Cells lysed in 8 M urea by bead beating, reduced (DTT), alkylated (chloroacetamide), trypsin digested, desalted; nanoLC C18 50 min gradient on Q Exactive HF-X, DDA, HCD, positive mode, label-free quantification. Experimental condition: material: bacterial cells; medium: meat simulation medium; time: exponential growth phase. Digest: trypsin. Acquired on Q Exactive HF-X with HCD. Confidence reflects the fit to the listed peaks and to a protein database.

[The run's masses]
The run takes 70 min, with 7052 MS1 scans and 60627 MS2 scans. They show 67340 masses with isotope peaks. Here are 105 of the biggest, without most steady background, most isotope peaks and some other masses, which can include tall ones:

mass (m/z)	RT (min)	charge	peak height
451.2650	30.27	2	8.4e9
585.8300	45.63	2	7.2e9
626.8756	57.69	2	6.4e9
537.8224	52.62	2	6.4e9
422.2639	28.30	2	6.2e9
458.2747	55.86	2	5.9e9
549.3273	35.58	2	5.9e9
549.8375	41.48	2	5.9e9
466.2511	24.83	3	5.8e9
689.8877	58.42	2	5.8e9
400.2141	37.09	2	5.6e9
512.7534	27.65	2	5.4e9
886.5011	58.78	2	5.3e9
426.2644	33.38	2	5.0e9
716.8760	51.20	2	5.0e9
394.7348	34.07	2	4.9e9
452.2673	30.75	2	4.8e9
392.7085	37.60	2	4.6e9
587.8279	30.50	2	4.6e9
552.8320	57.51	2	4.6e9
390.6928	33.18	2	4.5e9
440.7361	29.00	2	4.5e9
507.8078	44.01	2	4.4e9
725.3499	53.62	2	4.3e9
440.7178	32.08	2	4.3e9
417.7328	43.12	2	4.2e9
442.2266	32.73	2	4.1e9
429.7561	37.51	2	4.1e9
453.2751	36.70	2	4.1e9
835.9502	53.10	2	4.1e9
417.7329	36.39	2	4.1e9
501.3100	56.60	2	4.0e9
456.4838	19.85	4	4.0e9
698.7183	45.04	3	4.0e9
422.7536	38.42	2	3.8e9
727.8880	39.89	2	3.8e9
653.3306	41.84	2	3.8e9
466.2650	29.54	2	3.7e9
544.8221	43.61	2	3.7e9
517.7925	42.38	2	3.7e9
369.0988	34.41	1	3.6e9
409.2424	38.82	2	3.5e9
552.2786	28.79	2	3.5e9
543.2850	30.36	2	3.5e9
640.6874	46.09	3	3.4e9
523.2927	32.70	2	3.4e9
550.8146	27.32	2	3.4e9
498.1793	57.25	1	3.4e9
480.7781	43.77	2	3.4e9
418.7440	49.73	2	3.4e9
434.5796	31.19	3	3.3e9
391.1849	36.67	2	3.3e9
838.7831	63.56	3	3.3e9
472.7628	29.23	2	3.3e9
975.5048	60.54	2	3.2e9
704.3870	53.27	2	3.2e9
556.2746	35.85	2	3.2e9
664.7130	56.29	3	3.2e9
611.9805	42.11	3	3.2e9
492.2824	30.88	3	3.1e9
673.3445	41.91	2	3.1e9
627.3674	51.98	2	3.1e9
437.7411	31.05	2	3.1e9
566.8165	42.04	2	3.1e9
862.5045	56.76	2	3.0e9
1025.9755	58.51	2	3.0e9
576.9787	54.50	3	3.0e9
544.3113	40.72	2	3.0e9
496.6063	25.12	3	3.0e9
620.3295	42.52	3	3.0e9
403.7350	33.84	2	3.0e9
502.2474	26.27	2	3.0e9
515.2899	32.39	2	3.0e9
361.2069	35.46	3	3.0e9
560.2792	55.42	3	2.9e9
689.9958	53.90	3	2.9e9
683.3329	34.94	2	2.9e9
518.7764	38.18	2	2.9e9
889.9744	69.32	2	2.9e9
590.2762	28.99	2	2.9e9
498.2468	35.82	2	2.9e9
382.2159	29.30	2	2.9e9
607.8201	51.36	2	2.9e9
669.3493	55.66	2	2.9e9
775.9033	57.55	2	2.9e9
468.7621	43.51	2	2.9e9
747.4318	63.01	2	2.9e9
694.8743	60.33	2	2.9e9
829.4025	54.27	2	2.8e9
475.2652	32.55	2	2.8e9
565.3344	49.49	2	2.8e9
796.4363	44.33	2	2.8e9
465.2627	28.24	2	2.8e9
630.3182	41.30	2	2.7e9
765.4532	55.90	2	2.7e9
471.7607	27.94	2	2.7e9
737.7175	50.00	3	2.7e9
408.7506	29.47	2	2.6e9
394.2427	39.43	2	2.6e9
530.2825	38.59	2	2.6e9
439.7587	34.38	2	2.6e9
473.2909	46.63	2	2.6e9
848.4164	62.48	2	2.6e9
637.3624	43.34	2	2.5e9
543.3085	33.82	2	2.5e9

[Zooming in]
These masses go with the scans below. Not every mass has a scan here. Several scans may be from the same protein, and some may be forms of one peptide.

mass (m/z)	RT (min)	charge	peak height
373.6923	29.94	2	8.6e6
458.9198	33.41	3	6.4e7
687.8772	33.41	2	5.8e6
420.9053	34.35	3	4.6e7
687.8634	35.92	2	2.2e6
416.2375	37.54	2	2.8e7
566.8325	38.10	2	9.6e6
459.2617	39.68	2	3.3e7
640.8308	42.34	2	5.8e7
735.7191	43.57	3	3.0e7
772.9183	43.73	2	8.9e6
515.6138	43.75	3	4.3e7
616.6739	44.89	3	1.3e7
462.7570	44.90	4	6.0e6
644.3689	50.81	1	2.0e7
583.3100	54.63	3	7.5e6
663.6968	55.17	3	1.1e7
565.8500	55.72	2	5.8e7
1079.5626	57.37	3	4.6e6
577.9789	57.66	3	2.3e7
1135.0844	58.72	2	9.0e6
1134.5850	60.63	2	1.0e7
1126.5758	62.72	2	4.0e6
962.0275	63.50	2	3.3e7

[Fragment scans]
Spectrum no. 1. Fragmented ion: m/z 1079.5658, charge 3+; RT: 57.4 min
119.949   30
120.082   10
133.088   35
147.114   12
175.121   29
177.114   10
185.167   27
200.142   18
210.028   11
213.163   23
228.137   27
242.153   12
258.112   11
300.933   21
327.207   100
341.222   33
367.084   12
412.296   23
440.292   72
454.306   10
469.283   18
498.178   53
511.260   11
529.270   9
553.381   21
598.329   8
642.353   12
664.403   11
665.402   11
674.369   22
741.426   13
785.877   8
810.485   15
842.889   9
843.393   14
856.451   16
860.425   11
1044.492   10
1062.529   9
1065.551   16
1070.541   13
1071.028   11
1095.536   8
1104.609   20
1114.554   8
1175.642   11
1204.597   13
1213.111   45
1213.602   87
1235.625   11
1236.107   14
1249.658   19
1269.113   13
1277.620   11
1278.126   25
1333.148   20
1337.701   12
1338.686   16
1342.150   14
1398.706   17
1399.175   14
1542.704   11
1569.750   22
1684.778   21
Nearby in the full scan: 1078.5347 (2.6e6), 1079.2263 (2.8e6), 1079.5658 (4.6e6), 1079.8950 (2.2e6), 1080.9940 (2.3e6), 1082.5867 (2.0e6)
Top hit: VINLLQEPTSGSVIVN[Deamidated]GETFFQADNGNNKK at M+2
Probability correct: 90%
Close rivals: n/a
Protein: Methionine ABC transporter ATP-binding protein (KII88_09370, A0AB35G1T5)
Annotated peaks: 120.082 -> immonium F; 147.114 -> y_1; 185.167 -> a_2; 213.163 -> b_2; 327.207 -> b_3; 341.222 -> int. INL; 412.296 -> a_4; 440.292 -> b_4; 454.306 -> int. INLL; 469.283 -> int. NLLQ; 529.270 -> int. PTSGSV; 553.381 -> b_5; 664.403 -> b_6-17; 665.402 -> b_6-17 M+1; 674.369 -> y_6; 810.485 -> b_7; 842.889 -> y_15^2; 843.393 -> y_8-17; 860.425 -> y_8; 1070.541 -> y_20^2; 1204.597 -> y_23-17^2; 1213.111 -> y_23^2; 1269.113 -> y_24-17^2; 1277.620 -> y_24^2; 1278.126 -> y_24^2 M+1; 1333.148 -> y_25-17^2; 1569.750 -> y_14; 1684.778 -> y_15

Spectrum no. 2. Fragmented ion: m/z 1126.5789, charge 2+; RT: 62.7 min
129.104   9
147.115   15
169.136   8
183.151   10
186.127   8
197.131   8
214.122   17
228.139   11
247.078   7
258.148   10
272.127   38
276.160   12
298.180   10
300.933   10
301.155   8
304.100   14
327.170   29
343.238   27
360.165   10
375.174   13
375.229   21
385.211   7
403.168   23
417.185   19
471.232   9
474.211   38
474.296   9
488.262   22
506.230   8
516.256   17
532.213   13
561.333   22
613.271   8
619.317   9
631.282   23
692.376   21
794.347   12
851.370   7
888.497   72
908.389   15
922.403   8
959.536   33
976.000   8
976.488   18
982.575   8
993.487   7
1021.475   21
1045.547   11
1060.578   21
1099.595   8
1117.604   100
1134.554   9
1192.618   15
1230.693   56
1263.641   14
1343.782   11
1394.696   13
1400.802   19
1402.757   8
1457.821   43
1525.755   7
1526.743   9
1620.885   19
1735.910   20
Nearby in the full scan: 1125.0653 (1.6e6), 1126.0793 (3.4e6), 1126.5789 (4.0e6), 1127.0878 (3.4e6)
Top hit: VGDMIDYGGLLGTAPVMSVVEK at M+1
Probability correct: 90%
Close rivals: n/a
Protein: UPF0210 protein KII88_06335 (KII88_06335, A0AB35FZI2)
Annotated peaks: 129.104 -> a_2; 147.115 -> y_1; 169.136 -> int. PV-28; 197.131 -> int. PV; 228.139 -> int. GGL; 247.078 -> int. DM; 258.148 -> y_2-18; 272.127 -> b_3; 276.160 -> y_2; 304.100 -> int. GDM; 327.170 -> int. GTAP; 360.165 -> int. DMI; 375.174 -> a_4; 375.229 -> y_3; 403.168 -> b_4; 417.185 -> int. GDMI; 474.296 -> y_4; 488.262 -> a_5; 516.256 -> b_5; 561.333 -> y_5; 613.271 -> b_6-18; 631.282 -> b_6; 692.376 -> y_6; 794.347 -> b_7; 851.370 -> b_8; 888.497 -> y_8; 908.389 -> b_9; 959.536 -> y_9; 993.487 -> a_10; 1021.475 -> b_10; 1060.578 -> y_10; 1099.595 -> y_11-18; 1117.604 -> y_11; 1134.554 -> b_11; 1230.693 -> y_12; 1343.782 -> y_13; 1400.802 -> y_14; 1457.821 -> y_15; 1620.885 -> y_16; 1735.910 -> y_17

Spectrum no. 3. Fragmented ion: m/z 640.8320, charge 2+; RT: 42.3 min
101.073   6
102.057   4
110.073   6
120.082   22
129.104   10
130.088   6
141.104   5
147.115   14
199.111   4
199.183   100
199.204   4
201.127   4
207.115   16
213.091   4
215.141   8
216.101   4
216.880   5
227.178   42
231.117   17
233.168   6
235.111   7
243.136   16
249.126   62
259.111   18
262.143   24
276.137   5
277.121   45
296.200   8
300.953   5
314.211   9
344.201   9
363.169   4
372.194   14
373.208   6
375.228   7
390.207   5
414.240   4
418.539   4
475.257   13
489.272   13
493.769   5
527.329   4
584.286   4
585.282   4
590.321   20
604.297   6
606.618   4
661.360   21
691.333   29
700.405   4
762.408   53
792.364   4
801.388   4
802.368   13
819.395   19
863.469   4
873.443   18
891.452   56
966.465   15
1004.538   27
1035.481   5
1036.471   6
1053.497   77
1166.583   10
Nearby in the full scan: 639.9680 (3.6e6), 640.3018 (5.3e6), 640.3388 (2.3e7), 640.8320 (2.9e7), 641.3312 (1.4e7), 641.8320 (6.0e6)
Top hit: EFIETATNIDK
Probability correct: 99%
Close rivals: n/a
Protein: Methionine ABC transporter ATP-binding protein (KII88_09370, A0AB35G1T5)
Annotated peaks: 102.057 -> a_1; 120.082 -> immonium F; 129.104 -> y_1-18; 130.088 -> y_1-17; 147.115 -> y_1; 215.141 -> int. IE-28; 216.101 -> int. TN; 243.136 -> int. IE; 249.126 -> a_2; 259.111 -> b_2-18; 262.143 -> y_2; 277.121 -> b_2; 372.194 -> b_3-18; 375.228 -> y_3; 390.207 -> b_3; 489.272 -> y_4; 493.769 -> y_9-18^2; 590.321 -> y_5; 661.360 -> y_6; 691.333 -> b_6; 762.408 -> y_7; 873.443 -> y_8-18; 891.452 -> y_8; 1004.538 -> y_9
Looks chimeric with: ILSFQSENVDK/2 at m/z 640.34, with 227.178 -> b_2; 314.211 -> b_3; 475.257 -> y_4; 604.297 -> y_5; 819.395 -> y_7; 966.465 -> y_8; 1053.497 -> y_9; 1166.583 -> y_10

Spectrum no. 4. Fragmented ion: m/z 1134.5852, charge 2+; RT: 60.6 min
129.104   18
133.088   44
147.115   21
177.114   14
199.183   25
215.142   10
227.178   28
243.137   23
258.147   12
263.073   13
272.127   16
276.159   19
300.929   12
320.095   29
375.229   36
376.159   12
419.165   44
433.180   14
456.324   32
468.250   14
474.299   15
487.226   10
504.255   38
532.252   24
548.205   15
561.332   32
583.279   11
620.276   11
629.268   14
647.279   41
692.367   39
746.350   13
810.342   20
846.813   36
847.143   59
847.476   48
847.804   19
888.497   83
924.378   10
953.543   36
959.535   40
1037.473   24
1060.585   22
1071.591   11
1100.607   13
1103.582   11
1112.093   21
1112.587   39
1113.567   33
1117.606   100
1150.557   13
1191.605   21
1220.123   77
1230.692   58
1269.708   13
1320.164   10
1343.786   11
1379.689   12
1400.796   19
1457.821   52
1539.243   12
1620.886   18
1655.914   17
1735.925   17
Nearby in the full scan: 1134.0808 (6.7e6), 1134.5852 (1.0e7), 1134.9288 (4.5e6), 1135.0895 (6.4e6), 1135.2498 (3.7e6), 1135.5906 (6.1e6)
Top hit: VGDM[Oxidation]IDYGGLLGTAPVMSVVEK at M+1
Probability correct: 99%
Close rivals: n/a
Protein: UPF0210 protein KII88_06335 (KII88_06335, A0AB35FZI2)
Annotated peaks: 129.104 -> a_2; 147.115 -> y_1; 199.183 -> int. LL-28; 227.178 -> int. LL; 258.147 -> y_2-18; 263.073 -> int. DM[Oxidation]; 272.127 -> b_3; 276.159 -> y_2; 320.095 -> int. GDM[Oxidation]; 375.229 -> y_3; 376.159 -> int. DM[Oxidation]I; 419.165 -> b_4; 433.180 -> int. GDM[Oxidation]I; 468.250 -> b_5-64; 474.299 -> y_4; 504.255 -> a_5; 532.252 -> b_5; 561.332 -> y_5; 583.279 -> b_6-64; 629.268 -> b_6-18; 647.279 -> b_6; 692.367 -> y_6; 746.350 -> b_7-64; 810.342 -> b_7; 888.497 -> y_8; 959.535 -> y_9; 1037.473 -> b_10; 1060.585 -> y_10; 1117.606 -> y_11; 1150.557 -> b_11; 1230.692 -> y_12; 1343.786 -> y_13; 1400.796 -> y_14; 1457.821 -> y_15; 1620.886 -> y_16; 1735.925 -> y_17

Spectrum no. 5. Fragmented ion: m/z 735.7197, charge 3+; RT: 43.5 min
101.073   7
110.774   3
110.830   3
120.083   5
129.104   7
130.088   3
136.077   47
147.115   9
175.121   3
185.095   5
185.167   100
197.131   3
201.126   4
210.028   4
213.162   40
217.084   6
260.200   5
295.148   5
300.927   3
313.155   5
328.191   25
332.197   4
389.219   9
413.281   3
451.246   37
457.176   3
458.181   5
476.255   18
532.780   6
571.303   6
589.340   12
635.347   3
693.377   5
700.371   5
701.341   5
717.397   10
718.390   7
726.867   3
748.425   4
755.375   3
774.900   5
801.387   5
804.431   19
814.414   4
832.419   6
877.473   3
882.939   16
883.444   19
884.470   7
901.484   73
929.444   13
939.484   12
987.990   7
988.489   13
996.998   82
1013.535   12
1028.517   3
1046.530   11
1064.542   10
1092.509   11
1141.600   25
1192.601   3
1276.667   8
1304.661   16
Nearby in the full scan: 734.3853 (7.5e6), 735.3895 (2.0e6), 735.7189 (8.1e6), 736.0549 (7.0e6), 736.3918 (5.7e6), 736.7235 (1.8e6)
Top hit: LVDLTDRAEQYPSQLSGGQK
Probability correct: 99%
Close rivals: n/a
Protein: Methionine ABC transporter ATP-binding protein (KII88_09370, A0AB35G1T5)
Annotated peaks: 101.073 -> immonium Q; 129.104 -> y_1-18; 130.088 -> y_1-17; 136.077 -> immonium Y; 147.115 -> y_1; 185.095 -> int. PS; 185.167 -> a_2; 201.126 -> int. LS; 213.162 -> b_2; 217.084 -> int. TD; 313.155 -> int. PSQ; 328.191 -> b_3; 332.197 -> y_3; 389.219 -> y_4; 451.246 -> y_9^2; 476.255 -> y_5; 532.780 -> y_10^2; 571.303 -> b_10^2; 589.340 -> y_6; 700.371 -> y_7-17; 717.397 -> y_7; 774.900 -> y_14^2; 804.431 -> y_8; 832.419 -> y_15^2; 882.939 -> y_16^2; 883.444 -> y_16^2 M+1; 901.484 -> y_9; 939.484 -> y_17^2; 987.990 -> y_18-18^2; 988.489 -> y_18-17^2; 996.998 -> y_18^2; 1013.535 -> b_9; 1046.530 -> y_19^2; 1064.542 -> y_10; 1141.600 -> b_10; 1192.601 -> y_11; 1276.667 -> a_11; 1304.661 -> b_11

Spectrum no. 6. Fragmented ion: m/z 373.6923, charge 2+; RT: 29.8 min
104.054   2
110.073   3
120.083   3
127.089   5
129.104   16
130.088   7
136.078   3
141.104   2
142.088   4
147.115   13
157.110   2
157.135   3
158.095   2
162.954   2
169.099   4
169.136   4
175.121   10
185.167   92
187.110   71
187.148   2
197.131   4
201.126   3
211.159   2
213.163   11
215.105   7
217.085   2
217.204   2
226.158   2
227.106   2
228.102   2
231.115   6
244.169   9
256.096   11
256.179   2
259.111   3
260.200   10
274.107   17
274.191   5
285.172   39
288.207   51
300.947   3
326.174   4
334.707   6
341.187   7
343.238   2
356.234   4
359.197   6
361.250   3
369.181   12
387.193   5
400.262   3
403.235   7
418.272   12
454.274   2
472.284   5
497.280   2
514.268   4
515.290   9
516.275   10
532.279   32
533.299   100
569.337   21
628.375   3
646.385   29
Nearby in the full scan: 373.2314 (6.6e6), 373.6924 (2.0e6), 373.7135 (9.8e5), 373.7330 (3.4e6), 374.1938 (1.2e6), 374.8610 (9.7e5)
Top hit: none found

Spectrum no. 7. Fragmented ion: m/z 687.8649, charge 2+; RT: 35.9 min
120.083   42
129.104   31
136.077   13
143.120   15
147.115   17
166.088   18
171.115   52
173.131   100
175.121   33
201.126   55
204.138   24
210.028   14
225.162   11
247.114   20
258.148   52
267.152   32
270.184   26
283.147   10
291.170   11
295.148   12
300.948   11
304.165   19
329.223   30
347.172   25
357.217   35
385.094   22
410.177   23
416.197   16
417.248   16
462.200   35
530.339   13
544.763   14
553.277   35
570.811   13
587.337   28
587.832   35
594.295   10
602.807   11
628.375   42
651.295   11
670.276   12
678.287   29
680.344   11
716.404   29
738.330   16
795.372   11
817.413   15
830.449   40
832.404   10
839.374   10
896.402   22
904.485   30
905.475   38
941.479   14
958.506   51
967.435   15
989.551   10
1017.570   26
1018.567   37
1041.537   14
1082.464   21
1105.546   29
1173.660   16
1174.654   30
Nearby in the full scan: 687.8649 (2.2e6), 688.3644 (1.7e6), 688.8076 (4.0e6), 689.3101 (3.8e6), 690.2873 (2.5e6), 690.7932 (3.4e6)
Top hit: VAVM[Oxidation]QNGEIIER
Probability correct: 99%
Close rivals: n/a
Protein: Methionine ABC transporter ATP-binding protein (KII88_09370, A0AB35G1T5)
Annotated peaks: 143.120 -> a_2; 171.115 -> b_2; 175.121 -> y_1; 270.184 -> b_3; 304.165 -> y_2; 417.248 -> y_3; 530.339 -> y_4; 544.763 -> y_9-17^2; 553.277 -> y_9^2; 570.811 -> y_10-64^2; 594.295 -> y_10-17^2; 602.807 -> y_10^2; 716.404 -> y_6; 830.449 -> y_7; 941.479 -> y_8-17; 958.506 -> y_8; 1105.546 -> y_9
Looks chimeric with: FFDAGTSGGM[Oxidation]SGAR/2 at m/z 688.81, with 295.148 -> b_2; 410.177 -> b_3; 651.295 -> y_7; 738.330 -> y_8; 839.374 -> y_9; 896.402 -> y_10; 967.435 -> y_11; 1082.464 -> y_12

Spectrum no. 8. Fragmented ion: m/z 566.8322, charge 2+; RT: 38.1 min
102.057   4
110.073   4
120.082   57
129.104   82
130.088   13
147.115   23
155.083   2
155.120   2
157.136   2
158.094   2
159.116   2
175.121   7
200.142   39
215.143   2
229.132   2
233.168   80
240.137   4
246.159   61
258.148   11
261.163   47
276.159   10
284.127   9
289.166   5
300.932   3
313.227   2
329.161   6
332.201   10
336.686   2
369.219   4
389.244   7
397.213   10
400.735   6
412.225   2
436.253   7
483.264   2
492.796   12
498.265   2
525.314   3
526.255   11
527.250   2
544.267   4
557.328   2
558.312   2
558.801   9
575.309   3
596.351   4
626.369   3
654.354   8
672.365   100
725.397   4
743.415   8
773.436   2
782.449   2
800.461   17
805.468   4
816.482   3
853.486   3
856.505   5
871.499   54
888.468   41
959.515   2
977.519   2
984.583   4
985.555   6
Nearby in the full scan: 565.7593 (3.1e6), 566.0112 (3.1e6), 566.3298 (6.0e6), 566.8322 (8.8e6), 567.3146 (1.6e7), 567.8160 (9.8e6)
Top hit: unknown

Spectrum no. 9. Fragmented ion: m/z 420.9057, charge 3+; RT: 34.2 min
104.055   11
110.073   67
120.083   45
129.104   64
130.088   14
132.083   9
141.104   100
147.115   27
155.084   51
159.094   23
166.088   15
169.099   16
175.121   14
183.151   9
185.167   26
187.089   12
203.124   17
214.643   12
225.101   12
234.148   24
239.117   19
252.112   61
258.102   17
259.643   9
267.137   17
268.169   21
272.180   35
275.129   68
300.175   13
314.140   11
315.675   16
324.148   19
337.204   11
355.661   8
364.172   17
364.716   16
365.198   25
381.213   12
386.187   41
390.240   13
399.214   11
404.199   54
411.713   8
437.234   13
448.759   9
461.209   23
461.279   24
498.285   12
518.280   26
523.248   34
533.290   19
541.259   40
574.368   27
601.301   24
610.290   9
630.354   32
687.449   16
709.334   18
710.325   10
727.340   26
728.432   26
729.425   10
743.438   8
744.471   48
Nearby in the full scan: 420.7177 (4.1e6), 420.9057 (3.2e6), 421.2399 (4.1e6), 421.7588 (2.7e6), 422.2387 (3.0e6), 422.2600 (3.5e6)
Top hit: GGHIPAPIHSFK
Probability correct: 99%
Close rivals: n/a
Protein: UPF0210 protein KII88_06335 (KII88_06335, A0AB35FZI2)
Annotated peaks: 110.073 -> immonium H; 120.083 -> immonium F; 129.104 -> y_1-18; 130.088 -> y_1-17; 147.115 -> y_1; 252.112 -> b_3; 259.643 -> y_4^2; 315.675 -> b_7^2; 337.204 -> a_4; 364.716 -> y_6^2; 365.198 -> b_4; 448.759 -> y_8^2; 518.280 -> y_4; 533.290 -> b_6

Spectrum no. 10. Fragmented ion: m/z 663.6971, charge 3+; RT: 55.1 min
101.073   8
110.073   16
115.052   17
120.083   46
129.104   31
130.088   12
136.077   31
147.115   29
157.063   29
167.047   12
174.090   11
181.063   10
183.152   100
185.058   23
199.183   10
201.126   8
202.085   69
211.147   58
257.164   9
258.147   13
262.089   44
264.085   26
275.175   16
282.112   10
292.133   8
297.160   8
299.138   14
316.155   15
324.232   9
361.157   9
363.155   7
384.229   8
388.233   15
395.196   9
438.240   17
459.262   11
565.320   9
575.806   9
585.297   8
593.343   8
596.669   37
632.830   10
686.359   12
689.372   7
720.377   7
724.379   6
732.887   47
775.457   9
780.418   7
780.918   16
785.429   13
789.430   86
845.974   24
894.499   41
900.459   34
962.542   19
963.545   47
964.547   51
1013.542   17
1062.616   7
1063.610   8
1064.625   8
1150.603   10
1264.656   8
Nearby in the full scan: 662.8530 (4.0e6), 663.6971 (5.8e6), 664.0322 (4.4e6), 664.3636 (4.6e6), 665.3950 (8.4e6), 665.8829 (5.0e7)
Top hit: SNPIISLNHIDVTFYQK
Probability correct: 99%
Close rivals: n/a
Protein: Methionine ABC transporter ATP-binding protein (KII88_09370, A0AB35G1T5)
Annotated peaks: 101.073 -> immonium Q; 110.073 -> immonium H; 120.083 -> immonium F; 129.104 -> y_1-18; 130.088 -> y_1-17; 136.077 -> immonium Y; 147.115 -> y_1; 174.090 -> a_2; 183.152 -> int. PI-28; 185.058 -> b_2-17; 201.126 -> int. IS; 202.085 -> b_2; 211.147 -> int. PI; 257.164 -> y_2-18; 258.147 -> y_2-17; 275.175 -> y_2; 282.112 -> b_3-17; 292.133 -> int. YQ; 299.138 -> b_3; 316.155 -> int. DVT; 324.232 -> int. PII; 395.196 -> b_4-17; 438.240 -> y_3; 575.806 -> y_9^2; 596.669 -> y_15^3; 632.830 -> y_10^2; 686.359 -> y_5; 689.372 -> y_11^2; 724.379 -> y_12-17^2; 732.887 -> y_12^2; 780.418 -> y_13-18^2; 780.918 -> y_13-17^2; 785.429 -> y_6; 789.430 -> y_13^2; 845.974 -> y_14^2; 894.499 -> y_15^2; 900.459 -> y_7; 1013.542 -> y_8; 1150.603 -> y_9; 1264.656 -> y_10

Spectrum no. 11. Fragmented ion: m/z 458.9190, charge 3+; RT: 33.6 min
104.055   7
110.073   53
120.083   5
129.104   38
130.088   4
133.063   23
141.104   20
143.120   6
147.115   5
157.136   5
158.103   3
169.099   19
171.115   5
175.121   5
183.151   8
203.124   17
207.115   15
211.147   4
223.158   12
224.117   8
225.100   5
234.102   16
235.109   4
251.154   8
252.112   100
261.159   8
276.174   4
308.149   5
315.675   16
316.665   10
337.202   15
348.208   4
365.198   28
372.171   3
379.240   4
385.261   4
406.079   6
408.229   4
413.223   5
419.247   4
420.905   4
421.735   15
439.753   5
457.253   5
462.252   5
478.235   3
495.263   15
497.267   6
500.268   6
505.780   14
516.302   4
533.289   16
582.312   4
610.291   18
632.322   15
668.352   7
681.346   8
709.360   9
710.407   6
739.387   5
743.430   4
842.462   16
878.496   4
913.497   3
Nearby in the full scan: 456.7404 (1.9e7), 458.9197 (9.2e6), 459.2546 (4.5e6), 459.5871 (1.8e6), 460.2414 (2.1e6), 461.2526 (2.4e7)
Compared with scan 9, the neutral mass is about 114.04 Da heavier. The peaks in common include scan 9's b_3, b_4, b_6 and b_7^2. Shifted by that mass, divided by the ion's charge: that scan's y_1 to 261.159 (y_2 here), y_4 to 632.322 (y_5 here), y_4^2 to 316.665 (y_5^2 here), y_6^2 to 421.735 (y_7^2 here), y_8^2 to 505.780 (y_9^2 here).
Top hit: GGHIPAPIHSFKN
Probability correct: 99%
Close rivals: n/a
Protein: UPF0210 protein KII88_06335 (KII88_06335, A0AB35FZI2)
Annotated peaks: 110.073 -> immonium H; 120.083 -> immonium F; 133.063 -> y_1; 141.104 -> int. PA-28; 169.099 -> int. PA; 183.151 -> int. IP-28; 207.115 -> int. SF-28; 211.147 -> int. IP; 223.158 -> int. HI-28; 224.117 -> a_3; 225.100 -> int. HS; 234.102 -> b_3-18; 235.109 -> int. SF; 251.154 -> int. HI; 252.112 -> b_3; 261.159 -> y_2; 276.174 -> int. FK; 308.149 -> y_5-17^2; 315.675 -> b_7^2; 316.665 -> y_5^2; 337.202 -> a_4; 348.208 -> int. HIP; 365.198 -> b_4; 372.171 -> int. HSF; 379.240 -> int. IPAP; 408.229 -> y_3; 413.223 -> y_7-17^2; 419.247 -> int. HIPA; 420.905 -> y_11^3; 421.735 -> y_7^2; 457.253 -> y_8^2; 462.252 -> b_5; 478.235 -> y_4-17; 495.263 -> y_4; 497.267 -> y_9-17^2; 500.268 -> int. HSFK; 505.780 -> y_9^2; 516.302 -> int. PAPIH; 533.289 -> b_6; 582.312 -> int. PIHSF; 632.322 -> y_5; 710.407 -> int. PIHSFK; 743.430 -> b_8; 842.462 -> y_7; 913.497 -> y_8

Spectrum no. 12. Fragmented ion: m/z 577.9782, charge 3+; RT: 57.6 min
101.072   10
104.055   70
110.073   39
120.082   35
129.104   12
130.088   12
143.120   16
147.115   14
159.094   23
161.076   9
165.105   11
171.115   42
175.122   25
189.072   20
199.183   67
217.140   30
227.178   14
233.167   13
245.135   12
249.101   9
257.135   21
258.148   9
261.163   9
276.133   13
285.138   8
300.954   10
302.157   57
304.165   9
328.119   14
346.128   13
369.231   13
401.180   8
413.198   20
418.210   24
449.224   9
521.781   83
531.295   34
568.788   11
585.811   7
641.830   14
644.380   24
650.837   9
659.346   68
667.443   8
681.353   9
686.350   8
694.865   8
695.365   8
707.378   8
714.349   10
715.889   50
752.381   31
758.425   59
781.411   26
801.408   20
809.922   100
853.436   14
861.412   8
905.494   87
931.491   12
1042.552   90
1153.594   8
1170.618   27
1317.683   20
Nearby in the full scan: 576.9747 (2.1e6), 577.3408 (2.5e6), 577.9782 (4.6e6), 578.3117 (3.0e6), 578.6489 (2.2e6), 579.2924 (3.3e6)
Top hit: IGMIFQHFNLLNER
Probability correct: 99%
Close rivals: n/a
Protein: Methionine ABC transporter ATP-binding protein (KII88_09370, A0AB35G1T5)
Annotated peaks: 101.072 -> immonium Q; 104.055 -> immonium M; 110.073 -> immonium H; 120.082 -> immonium F; 143.120 -> a_2; 161.076 -> int. GM-28; 171.115 -> b_2; 175.122 -> y_1; 189.072 -> int. GM; 199.183 -> int. LL-28; 217.140 -> int. MI-28; 227.178 -> int. LL; 233.167 -> int. IF-28; 245.135 -> int. MI; 261.163 -> int. IF; 285.138 -> int. HF; 302.157 -> b_3; 304.165 -> y_2; 401.180 -> y_3-17; 413.198 -> int. FQH; 418.210 -> y_3; 449.224 -> int. GMIF; 521.781 -> y_8^2; 531.295 -> y_4; 585.811 -> y_9^2; 644.380 -> y_5; 650.837 -> y_10-17^2; 659.346 -> y_10^2; 707.378 -> y_11-17^2; 715.889 -> y_11^2; 758.425 -> y_6; 781.411 -> y_12^2; 801.408 -> y_13-17^2; 809.922 -> y_13^2; 905.494 -> y_7; 1042.552 -> y_8; 1153.594 -> y_9-17; 1170.618 -> y_9; 1317.683 -> y_10

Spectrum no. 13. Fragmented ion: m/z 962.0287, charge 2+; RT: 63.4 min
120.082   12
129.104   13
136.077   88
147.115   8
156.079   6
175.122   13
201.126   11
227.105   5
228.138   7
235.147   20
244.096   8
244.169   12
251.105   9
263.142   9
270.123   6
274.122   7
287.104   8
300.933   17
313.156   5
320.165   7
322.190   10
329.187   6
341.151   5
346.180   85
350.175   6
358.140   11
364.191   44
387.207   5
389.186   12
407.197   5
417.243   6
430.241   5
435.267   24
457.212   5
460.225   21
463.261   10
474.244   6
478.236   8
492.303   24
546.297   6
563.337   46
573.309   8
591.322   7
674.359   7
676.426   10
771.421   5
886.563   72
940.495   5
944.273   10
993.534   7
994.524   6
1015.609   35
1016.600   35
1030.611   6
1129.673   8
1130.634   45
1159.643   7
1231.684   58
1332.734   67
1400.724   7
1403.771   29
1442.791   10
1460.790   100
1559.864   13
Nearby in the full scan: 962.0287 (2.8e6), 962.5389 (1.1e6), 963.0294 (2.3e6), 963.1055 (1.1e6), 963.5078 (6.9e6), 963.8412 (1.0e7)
Top hit: LSYVGATTDEPLIAGLFR
Probability correct: 99%
Close rivals: n/a
Protein: Methionine ABC transporter ATP-binding protein (KII88_09370, A0AB35G1T5)
Annotated peaks: 120.082 -> immonium F; 136.077 -> immonium Y; 175.122 -> y_1; 201.126 -> b_2; 227.105 -> int. EP; 228.138 -> int. VGA; 235.147 -> int. YV-28; 251.105 -> int. SY; 263.142 -> int. YV; 320.165 -> int. YVG; 322.190 -> y_2; 329.187 -> int. VGAT; 346.180 -> b_3-18; 350.175 -> int. SYV; 364.191 -> b_3; 407.197 -> int. SYVG; 435.267 -> a_4; 463.261 -> b_4; 492.303 -> y_4; 563.337 -> y_5; 573.309 -> b_6-18; 591.322 -> b_6; 674.359 -> b_7-18; 676.426 -> y_6; 886.563 -> y_8; 1015.609 -> y_9; 1130.634 -> y_10; 1231.684 -> y_11; 1332.734 -> y_12; 1403.771 -> y_13; 1442.791 -> y_14-18; 1460.790 -> y_14; 1559.864 -> y_15

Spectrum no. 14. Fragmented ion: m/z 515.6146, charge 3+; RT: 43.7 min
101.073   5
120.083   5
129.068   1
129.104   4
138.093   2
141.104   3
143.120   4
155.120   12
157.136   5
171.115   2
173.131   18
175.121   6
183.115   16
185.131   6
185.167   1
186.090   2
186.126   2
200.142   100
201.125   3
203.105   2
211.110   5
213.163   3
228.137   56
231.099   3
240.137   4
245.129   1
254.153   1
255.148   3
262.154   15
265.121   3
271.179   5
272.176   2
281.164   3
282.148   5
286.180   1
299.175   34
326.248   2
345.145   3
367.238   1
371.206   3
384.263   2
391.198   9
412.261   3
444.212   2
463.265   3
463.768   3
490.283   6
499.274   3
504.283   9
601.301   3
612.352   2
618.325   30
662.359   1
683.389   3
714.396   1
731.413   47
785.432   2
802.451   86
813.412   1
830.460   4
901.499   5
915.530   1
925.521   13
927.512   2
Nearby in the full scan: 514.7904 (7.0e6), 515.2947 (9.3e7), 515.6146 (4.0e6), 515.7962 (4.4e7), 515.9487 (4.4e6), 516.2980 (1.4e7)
Top hit: TVTENVAFALQHSK
Probability correct: 90%
Close rivals: n/a
Protein: Methionine ABC transporter ATP-binding protein (KII88_09370, A0AB35G1T5)
Annotated peaks: 101.073 -> immonium Q; 120.083 -> immonium F; 129.104 -> y_1-18; 173.131 -> a_2; 183.115 -> b_2-18; 201.125 -> b_2; 371.206 -> y_3; 612.352 -> y_5; 683.389 -> y_6; 830.460 -> y_7; 901.499 -> y_8

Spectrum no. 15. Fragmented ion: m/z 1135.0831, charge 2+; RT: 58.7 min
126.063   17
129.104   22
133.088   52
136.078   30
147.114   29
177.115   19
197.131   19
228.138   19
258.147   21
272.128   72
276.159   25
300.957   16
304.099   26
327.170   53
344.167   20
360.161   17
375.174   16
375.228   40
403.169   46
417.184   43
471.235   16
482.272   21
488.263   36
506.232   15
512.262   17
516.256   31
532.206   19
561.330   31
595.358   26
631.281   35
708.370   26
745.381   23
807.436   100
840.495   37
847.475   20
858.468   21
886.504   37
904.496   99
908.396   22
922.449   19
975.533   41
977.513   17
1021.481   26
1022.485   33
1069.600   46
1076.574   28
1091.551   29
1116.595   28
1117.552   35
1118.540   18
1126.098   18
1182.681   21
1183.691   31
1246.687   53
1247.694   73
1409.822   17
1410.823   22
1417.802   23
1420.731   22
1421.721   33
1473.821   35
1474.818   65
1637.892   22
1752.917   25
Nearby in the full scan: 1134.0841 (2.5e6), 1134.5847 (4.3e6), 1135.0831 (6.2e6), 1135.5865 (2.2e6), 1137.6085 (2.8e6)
Top hit: VGDMIDYGGLLGTAPVM[Oxidation]SVVEK at M+2
Probability correct: 99%
Close rivals: n/a
Protein: UPF0210 protein KII88_06335 (KII88_06335, A0AB35FZI2)
Annotated peaks: 129.104 -> a_2; 136.078 -> immonium Y; 147.114 -> y_1; 197.131 -> int. PV; 228.138 -> int. GGL; 258.147 -> y_2-18; 272.128 -> b_3; 276.159 -> y_2; 304.099 -> int. GDM; 327.170 -> int. GTAP; 344.167 -> int. PVM[Oxidation]; 360.161 -> int. DMI; 375.174 -> a_4; 375.228 -> y_3; 403.169 -> b_4; 417.184 -> int. GDMI; 488.263 -> a_5; 516.256 -> b_5; 561.330 -> y_5; 631.281 -> b_6; 708.370 -> y_6; 807.436 -> y_7; 840.495 -> y_8-64; 904.496 -> y_8; 908.396 -> b_9; 975.533 -> y_9; 1021.481 -> b_10; 1022.485 -> b_10 M+1; 1069.600 -> y_11-64; 1076.574 -> y_10; 1182.681 -> y_12-64; 1183.691 -> y_12-64 M+1; 1246.687 -> y_12; 1247.694 -> y_12 M+1; 1409.822 -> y_15-64; 1410.823 -> y_15-64 M+1; 1473.821 -> y_15; 1474.818 -> y_15 M+1

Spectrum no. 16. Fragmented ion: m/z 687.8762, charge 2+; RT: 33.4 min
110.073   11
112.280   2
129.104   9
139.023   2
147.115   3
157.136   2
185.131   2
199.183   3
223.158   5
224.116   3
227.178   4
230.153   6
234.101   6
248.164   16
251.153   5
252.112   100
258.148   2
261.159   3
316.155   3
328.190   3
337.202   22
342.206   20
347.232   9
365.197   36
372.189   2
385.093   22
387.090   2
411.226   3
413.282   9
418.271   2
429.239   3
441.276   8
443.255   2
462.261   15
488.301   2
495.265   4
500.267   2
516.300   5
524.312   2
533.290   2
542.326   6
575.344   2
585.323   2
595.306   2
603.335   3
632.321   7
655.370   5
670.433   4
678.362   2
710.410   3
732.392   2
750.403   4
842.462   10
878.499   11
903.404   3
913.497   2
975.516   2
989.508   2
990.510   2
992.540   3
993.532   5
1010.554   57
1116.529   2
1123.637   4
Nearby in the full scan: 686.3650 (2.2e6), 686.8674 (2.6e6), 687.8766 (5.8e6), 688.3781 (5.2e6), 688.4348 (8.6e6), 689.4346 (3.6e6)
Same neutral mass as scan 11, at another charge and at about the same time. Recurring here: that scan's b_3, b_4, b_6, y_2, y_4, y_5, y_7 and y_8.
Top hit: GGHIPAPIHSFKN
Probability correct: 99%
Close rivals: n/a
Protein: UPF0210 protein KII88_06335 (KII88_06335, A0AB35FZI2)
Annotated peaks: 110.073 -> immonium H; 223.158 -> int. HI-28; 224.116 -> a_3; 234.101 -> b_3-18; 251.153 -> int. HI; 252.112 -> b_3; 261.159 -> y_2; 337.202 -> a_4; 365.197 -> b_4; 495.265 -> y_4; 500.267 -> int. HSFK; 516.300 -> int. PAPIH; 533.290 -> b_6; 603.335 -> int. PAPIHS; 632.321 -> y_5; 710.410 -> int. PIHSFK; 842.462 -> y_7; 913.497 -> y_8; 992.540 -> y_9-18; 993.532 -> y_9-17; 1010.554 -> y_9; 1123.637 -> y_10

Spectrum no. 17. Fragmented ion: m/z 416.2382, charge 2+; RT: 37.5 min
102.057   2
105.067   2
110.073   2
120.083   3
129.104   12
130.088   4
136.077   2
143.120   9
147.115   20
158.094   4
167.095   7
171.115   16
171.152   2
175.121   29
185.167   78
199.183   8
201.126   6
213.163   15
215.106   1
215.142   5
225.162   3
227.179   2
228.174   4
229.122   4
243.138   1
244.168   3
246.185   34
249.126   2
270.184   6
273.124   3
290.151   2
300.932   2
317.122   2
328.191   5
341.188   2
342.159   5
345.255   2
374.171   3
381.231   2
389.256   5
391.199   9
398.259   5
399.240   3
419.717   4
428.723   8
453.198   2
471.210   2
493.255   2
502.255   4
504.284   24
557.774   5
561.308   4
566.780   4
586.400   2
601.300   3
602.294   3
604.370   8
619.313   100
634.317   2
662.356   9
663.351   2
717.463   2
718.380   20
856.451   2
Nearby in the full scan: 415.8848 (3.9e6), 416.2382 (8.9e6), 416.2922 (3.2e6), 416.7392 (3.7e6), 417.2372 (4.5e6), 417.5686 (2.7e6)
Top hit: LVDLTDR
Probability correct: 95%
Close rivals: n/a
Protein: Methionine ABC transporter ATP-binding protein (KII88_09370, A0AB35G1T5)
Annotated peaks: 158.094 -> y_1-17; 175.121 -> y_1; 185.167 -> a_2; 201.126 -> int. DL-28; 213.163 -> b_2; 215.106 -> int. VD; 215.142 -> int. LT; 229.122 -> int. DL; 273.124 -> y_2-17; 290.151 -> y_2; 328.191 -> b_3; 374.171 -> y_3-17; 391.199 -> y_3; 504.284 -> y_4; 601.300 -> y_5-18; 619.313 -> y_5; 718.380 -> y_6

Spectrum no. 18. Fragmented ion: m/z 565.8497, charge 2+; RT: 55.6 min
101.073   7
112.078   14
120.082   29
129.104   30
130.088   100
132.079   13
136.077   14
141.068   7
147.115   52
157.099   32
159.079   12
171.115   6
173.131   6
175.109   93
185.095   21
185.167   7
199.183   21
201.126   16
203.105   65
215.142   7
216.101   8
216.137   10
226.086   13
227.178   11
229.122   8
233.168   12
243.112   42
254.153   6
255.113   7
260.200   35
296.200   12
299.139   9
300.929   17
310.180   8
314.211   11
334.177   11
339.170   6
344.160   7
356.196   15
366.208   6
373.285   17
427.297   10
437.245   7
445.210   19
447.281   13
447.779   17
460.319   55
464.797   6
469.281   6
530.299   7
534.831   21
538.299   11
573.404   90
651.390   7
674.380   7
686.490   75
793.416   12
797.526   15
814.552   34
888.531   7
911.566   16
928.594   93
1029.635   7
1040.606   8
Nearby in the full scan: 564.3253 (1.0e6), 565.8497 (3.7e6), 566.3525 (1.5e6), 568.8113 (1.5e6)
Top hit: TTNQILSLLK
Probability correct: 99%
Close rivals: n/a
Protein: Methionine ABC transporter ATP-binding protein (KII88_09370, A0AB35G1T5)
Annotated peaks: 101.073 -> immonium Q; 129.104 -> y_1-18; 130.088 -> y_1-17; 147.115 -> y_1; 173.131 -> int. LS-28; 175.109 -> a_2; 185.095 -> b_2-18; 199.183 -> int. IL-28; 201.126 -> int. LS; 203.105 -> b_2; 216.101 -> int. TN; 227.178 -> int. IL; 243.112 -> int. NQ; 260.200 -> y_2; 296.200 -> int. ILS-18; 299.139 -> b_3-18; 314.211 -> int. ILS; 344.160 -> int. TNQ; 356.196 -> int. NQI; 373.285 -> y_3; 427.297 -> int. ILSL; 445.210 -> b_4; 460.319 -> y_4; 464.797 -> y_8^2; 469.281 -> int. NQIL; 573.404 -> y_5; 686.490 -> y_6; 797.526 -> y_7-17; 814.552 -> y_7; 911.566 -> y_8-17; 928.594 -> y_8; 1029.635 -> y_9

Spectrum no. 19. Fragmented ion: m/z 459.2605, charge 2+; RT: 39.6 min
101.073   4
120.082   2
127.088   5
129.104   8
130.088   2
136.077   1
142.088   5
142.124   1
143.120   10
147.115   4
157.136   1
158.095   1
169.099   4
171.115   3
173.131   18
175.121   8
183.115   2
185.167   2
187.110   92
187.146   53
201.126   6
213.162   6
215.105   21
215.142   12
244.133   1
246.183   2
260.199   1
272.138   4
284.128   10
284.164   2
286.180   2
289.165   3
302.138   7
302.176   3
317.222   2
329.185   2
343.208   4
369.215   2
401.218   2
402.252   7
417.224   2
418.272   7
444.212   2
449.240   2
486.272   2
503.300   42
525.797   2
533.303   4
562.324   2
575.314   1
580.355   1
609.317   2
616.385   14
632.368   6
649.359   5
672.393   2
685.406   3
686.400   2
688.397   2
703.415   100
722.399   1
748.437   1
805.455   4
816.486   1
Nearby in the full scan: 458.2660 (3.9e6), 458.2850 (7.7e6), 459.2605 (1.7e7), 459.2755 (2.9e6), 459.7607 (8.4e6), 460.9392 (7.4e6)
Top hit: DVSITINR
Probability correct: 50%
Close rivals: DVSLTINR (prob. 50%)
The sequence fits with Ile and with Leu.
Protein: Methionine ABC transporter ATP-binding protein (KII88_09370, A0AB35G1T5)
Annotated peaks (top candidate): 158.095 -> y_1-17; 173.131 -> int. SI-28; 175.121 -> y_1; 183.115 -> int. SI-18; 187.110 -> a_2; 187.146 -> int. IT-28; 201.126 -> int. SI; 215.105 -> b_2; 215.142 -> int. IT; 272.138 -> y_2-17; 284.128 -> b_3-18; 284.164 -> int. SIT-18; 289.165 -> y_2; 302.138 -> b_3; 302.176 -> int. SIT; 329.185 -> int. TIN; 343.208 -> y_6-18^2; 402.252 -> y_3; 486.272 -> y_4-17; 503.300 -> y_4; 616.385 -> y_5; 685.406 -> y_6-18; 703.415 -> y_6
Looks chimeric with: LGVSLSGTGK/2 at m/z 459.77, with 147.115 -> y_1; 171.115 -> b_2; 449.240 -> y_5; 562.324 -> y_6; 649.359 -> y_7; 805.455 -> y_9

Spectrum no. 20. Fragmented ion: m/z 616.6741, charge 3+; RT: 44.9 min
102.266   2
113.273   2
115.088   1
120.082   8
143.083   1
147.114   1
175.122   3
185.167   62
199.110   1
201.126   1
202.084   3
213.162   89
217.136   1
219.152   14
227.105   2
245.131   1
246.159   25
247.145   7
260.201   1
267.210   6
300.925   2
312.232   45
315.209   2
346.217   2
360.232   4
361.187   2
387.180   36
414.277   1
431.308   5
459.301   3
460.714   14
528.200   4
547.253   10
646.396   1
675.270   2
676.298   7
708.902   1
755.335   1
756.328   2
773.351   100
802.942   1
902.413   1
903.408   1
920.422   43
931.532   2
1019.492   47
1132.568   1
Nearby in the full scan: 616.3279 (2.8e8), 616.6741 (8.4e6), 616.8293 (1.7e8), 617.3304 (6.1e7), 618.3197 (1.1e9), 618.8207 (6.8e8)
Top hit: AATSTLADHHVEIEILK
Probability correct: 90%
Close rivals: n/a
Protein: Methionine ABC transporter ATP-binding protein (KII88_09370, A0AB35G1T5)
Annotated peaks: 115.088 -> a_2; 143.083 -> b_2; 147.114 -> y_1; 260.201 -> y_2; 708.902 -> y_12^2; 802.942 -> y_14^2

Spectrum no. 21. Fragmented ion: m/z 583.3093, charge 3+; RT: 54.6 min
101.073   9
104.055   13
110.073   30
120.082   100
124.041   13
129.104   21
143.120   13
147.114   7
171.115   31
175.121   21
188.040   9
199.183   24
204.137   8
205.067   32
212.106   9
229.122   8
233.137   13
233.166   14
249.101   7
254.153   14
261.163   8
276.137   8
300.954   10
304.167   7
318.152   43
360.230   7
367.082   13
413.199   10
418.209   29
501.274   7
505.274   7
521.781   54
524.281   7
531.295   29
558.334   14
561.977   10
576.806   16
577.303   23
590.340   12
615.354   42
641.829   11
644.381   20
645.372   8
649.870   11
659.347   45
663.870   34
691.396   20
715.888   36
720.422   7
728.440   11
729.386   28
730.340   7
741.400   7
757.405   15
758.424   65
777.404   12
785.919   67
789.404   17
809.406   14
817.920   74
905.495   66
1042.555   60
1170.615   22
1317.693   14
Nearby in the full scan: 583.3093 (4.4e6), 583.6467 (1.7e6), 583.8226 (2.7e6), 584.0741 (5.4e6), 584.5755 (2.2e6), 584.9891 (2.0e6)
Relative to scan 12, this peptide measures about 15.99 Da heavier. Recurring here: scan 12's y_6, y_7, y_8, y_8^2, y_9, y_10, y_10^2 and y_11^2. Shifted by that mass, divided by the ion's charge: scan 12's b_3 to 318.152, y_12^2 to 789.404, y_13^2 to 817.920.
Top hit: IGM[Oxidation]IFQHFNLLNER
Probability correct: 99%
Close rivals: n/a
Protein: Methionine ABC transporter ATP-binding protein (KII88_09370, A0AB35G1T5)
Annotated peaks: 101.073 -> immonium Q; 104.055 -> immonium M; 110.073 -> immonium H; 120.082 -> immonium F; 143.120 -> a_2; 171.115 -> b_2; 175.121 -> y_1; 205.067 -> int. GM[Oxidation]; 233.166 -> int. IF-28; 254.153 -> b_3-64; 261.163 -> int. IF; 276.137 -> int. FQ; 304.167 -> y_2; 318.152 -> b_3; 413.199 -> int. FQH; 418.209 -> y_3; 521.781 -> y_8^2; 531.295 -> y_4; 561.977 -> precursor-64^3; 576.806 -> y_9-18^2; 577.303 -> precursor-18^3; 644.381 -> y_5; 659.347 -> y_10^2; 715.888 -> y_11^2; 741.400 -> y_6-17; 757.405 -> y_12-64^2; 758.424 -> y_6; 785.919 -> y_13-64^2; 789.404 -> y_12^2; 809.406 -> y_13-17^2; 817.920 -> y_13^2; 905.495 -> y_7; 1042.555 -> y_8; 1170.615 -> y_9; 1317.693 -> y_10
Looks chimeric with: SGLKDPSRPIGAFMFLGPTGVGK/4 at m/z 583.83, with 147.114 -> y_1; 204.137 -> y_2; 360.230 -> y_4; 501.274 -> b_5; 558.334 -> y_6; 615.354 -> y_7; 728.440 -> y_8

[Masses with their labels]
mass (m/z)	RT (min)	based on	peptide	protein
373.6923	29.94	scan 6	not assigned	-
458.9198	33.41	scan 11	GGHIPAPIHSFKN	UPF0210 protein KII88_06335 (A0AB35FZI2)
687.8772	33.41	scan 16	GGHIPAPIHSFKN	UPF0210 protein KII88_06335 (A0AB35FZI2)
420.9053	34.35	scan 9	GGHIPAPIHSFK	UPF0210 protein KII88_06335 (A0AB35FZI2)
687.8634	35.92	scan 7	VAVM[Oxidation]QNGEIIER	Methionine ABC transporter ATP-binding protein (A0AB35G1T5)
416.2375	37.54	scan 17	LVDLTDR	Methionine ABC transporter ATP-binding protein (A0AB35G1T5)
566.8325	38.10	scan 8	not assigned	-
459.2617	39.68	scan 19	DVSITINR (I or L uncertain)	Methionine ABC transporter ATP-binding protein (A0AB35G1T5)
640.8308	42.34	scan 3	EFIETATNIDK	Methionine ABC transporter ATP-binding protein (A0AB35G1T5)
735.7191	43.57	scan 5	LVDLTDRAEQYPSQLSGGQK	Methionine ABC transporter ATP-binding protein (A0AB35G1T5)
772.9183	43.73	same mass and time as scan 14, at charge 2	TVTENVAFALQHSK	Methionine ABC transporter ATP-binding protein (A0AB35G1T5)
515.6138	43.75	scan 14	TVTENVAFALQHSK	Methionine ABC transporter ATP-binding protein (A0AB35G1T5)
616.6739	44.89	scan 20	AATSTLADHHVEIEILK	Methionine ABC transporter ATP-binding protein (A0AB35G1T5)
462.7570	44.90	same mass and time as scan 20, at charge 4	AATSTLADHHVEIEILK	Methionine ABC transporter ATP-binding protein (A0AB35G1T5)
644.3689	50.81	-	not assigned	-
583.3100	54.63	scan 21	IGM[Oxidation]IFQHFNLLNER	Methionine ABC transporter ATP-binding protein (A0AB35G1T5)
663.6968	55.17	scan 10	SNPIISLNHIDVTFYQK	Methionine ABC transporter ATP-binding protein (A0AB35G1T5)
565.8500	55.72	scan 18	TTNQILSLLK	Methionine ABC transporter ATP-binding protein (A0AB35G1T5)
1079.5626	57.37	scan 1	VINLLQEPTSGSVIVN[Deamidated]GETFFQADNGNNKK at M+2	Methionine ABC transporter ATP-binding protein (A0AB35G1T5)
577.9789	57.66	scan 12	IGMIFQHFNLLNER	Methionine ABC transporter ATP-binding protein (A0AB35G1T5)
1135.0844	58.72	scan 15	VGDMIDYGGLLGTAPVM[Oxidation]SVVEK at M+2	UPF0210 protein KII88_06335 (A0AB35FZI2)
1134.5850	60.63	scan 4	VGDM[Oxidation]IDYGGLLGTAPVMSVVEK at M+1	UPF0210 protein KII88_06335 (A0AB35FZI2)
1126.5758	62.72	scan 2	VGDMIDYGGLLGTAPVMSVVEK at M+1	UPF0210 protein KII88_06335 (A0AB35FZI2)
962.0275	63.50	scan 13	LSYVGATTDEPLIAGLFR	Methionine ABC transporter ATP-binding protein (A0AB35G1T5)

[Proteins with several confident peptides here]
- Scans 1, 3, 5, 7, 10, 12, 13, 14, 17, 18, 19, 20 and 21: 12 peptides of Methionine ABC transporter ATP-binding protein (KII88_09370, A0AB35G1T5). These scans cover residues 2-18, 27-34, 54-83, 98-125, 141-160, 189-198, 225-236, 253-263, 286-303 and 340-356 of its 359 residues.
- Scans 2, 4, 9, 11, 15 and 16: 3 peptides of UPF0210 protein KII88_06335 (KII88_06335, A0AB35FZI2). These scans cover residues 405-426 and 435-447 of its 447 residues.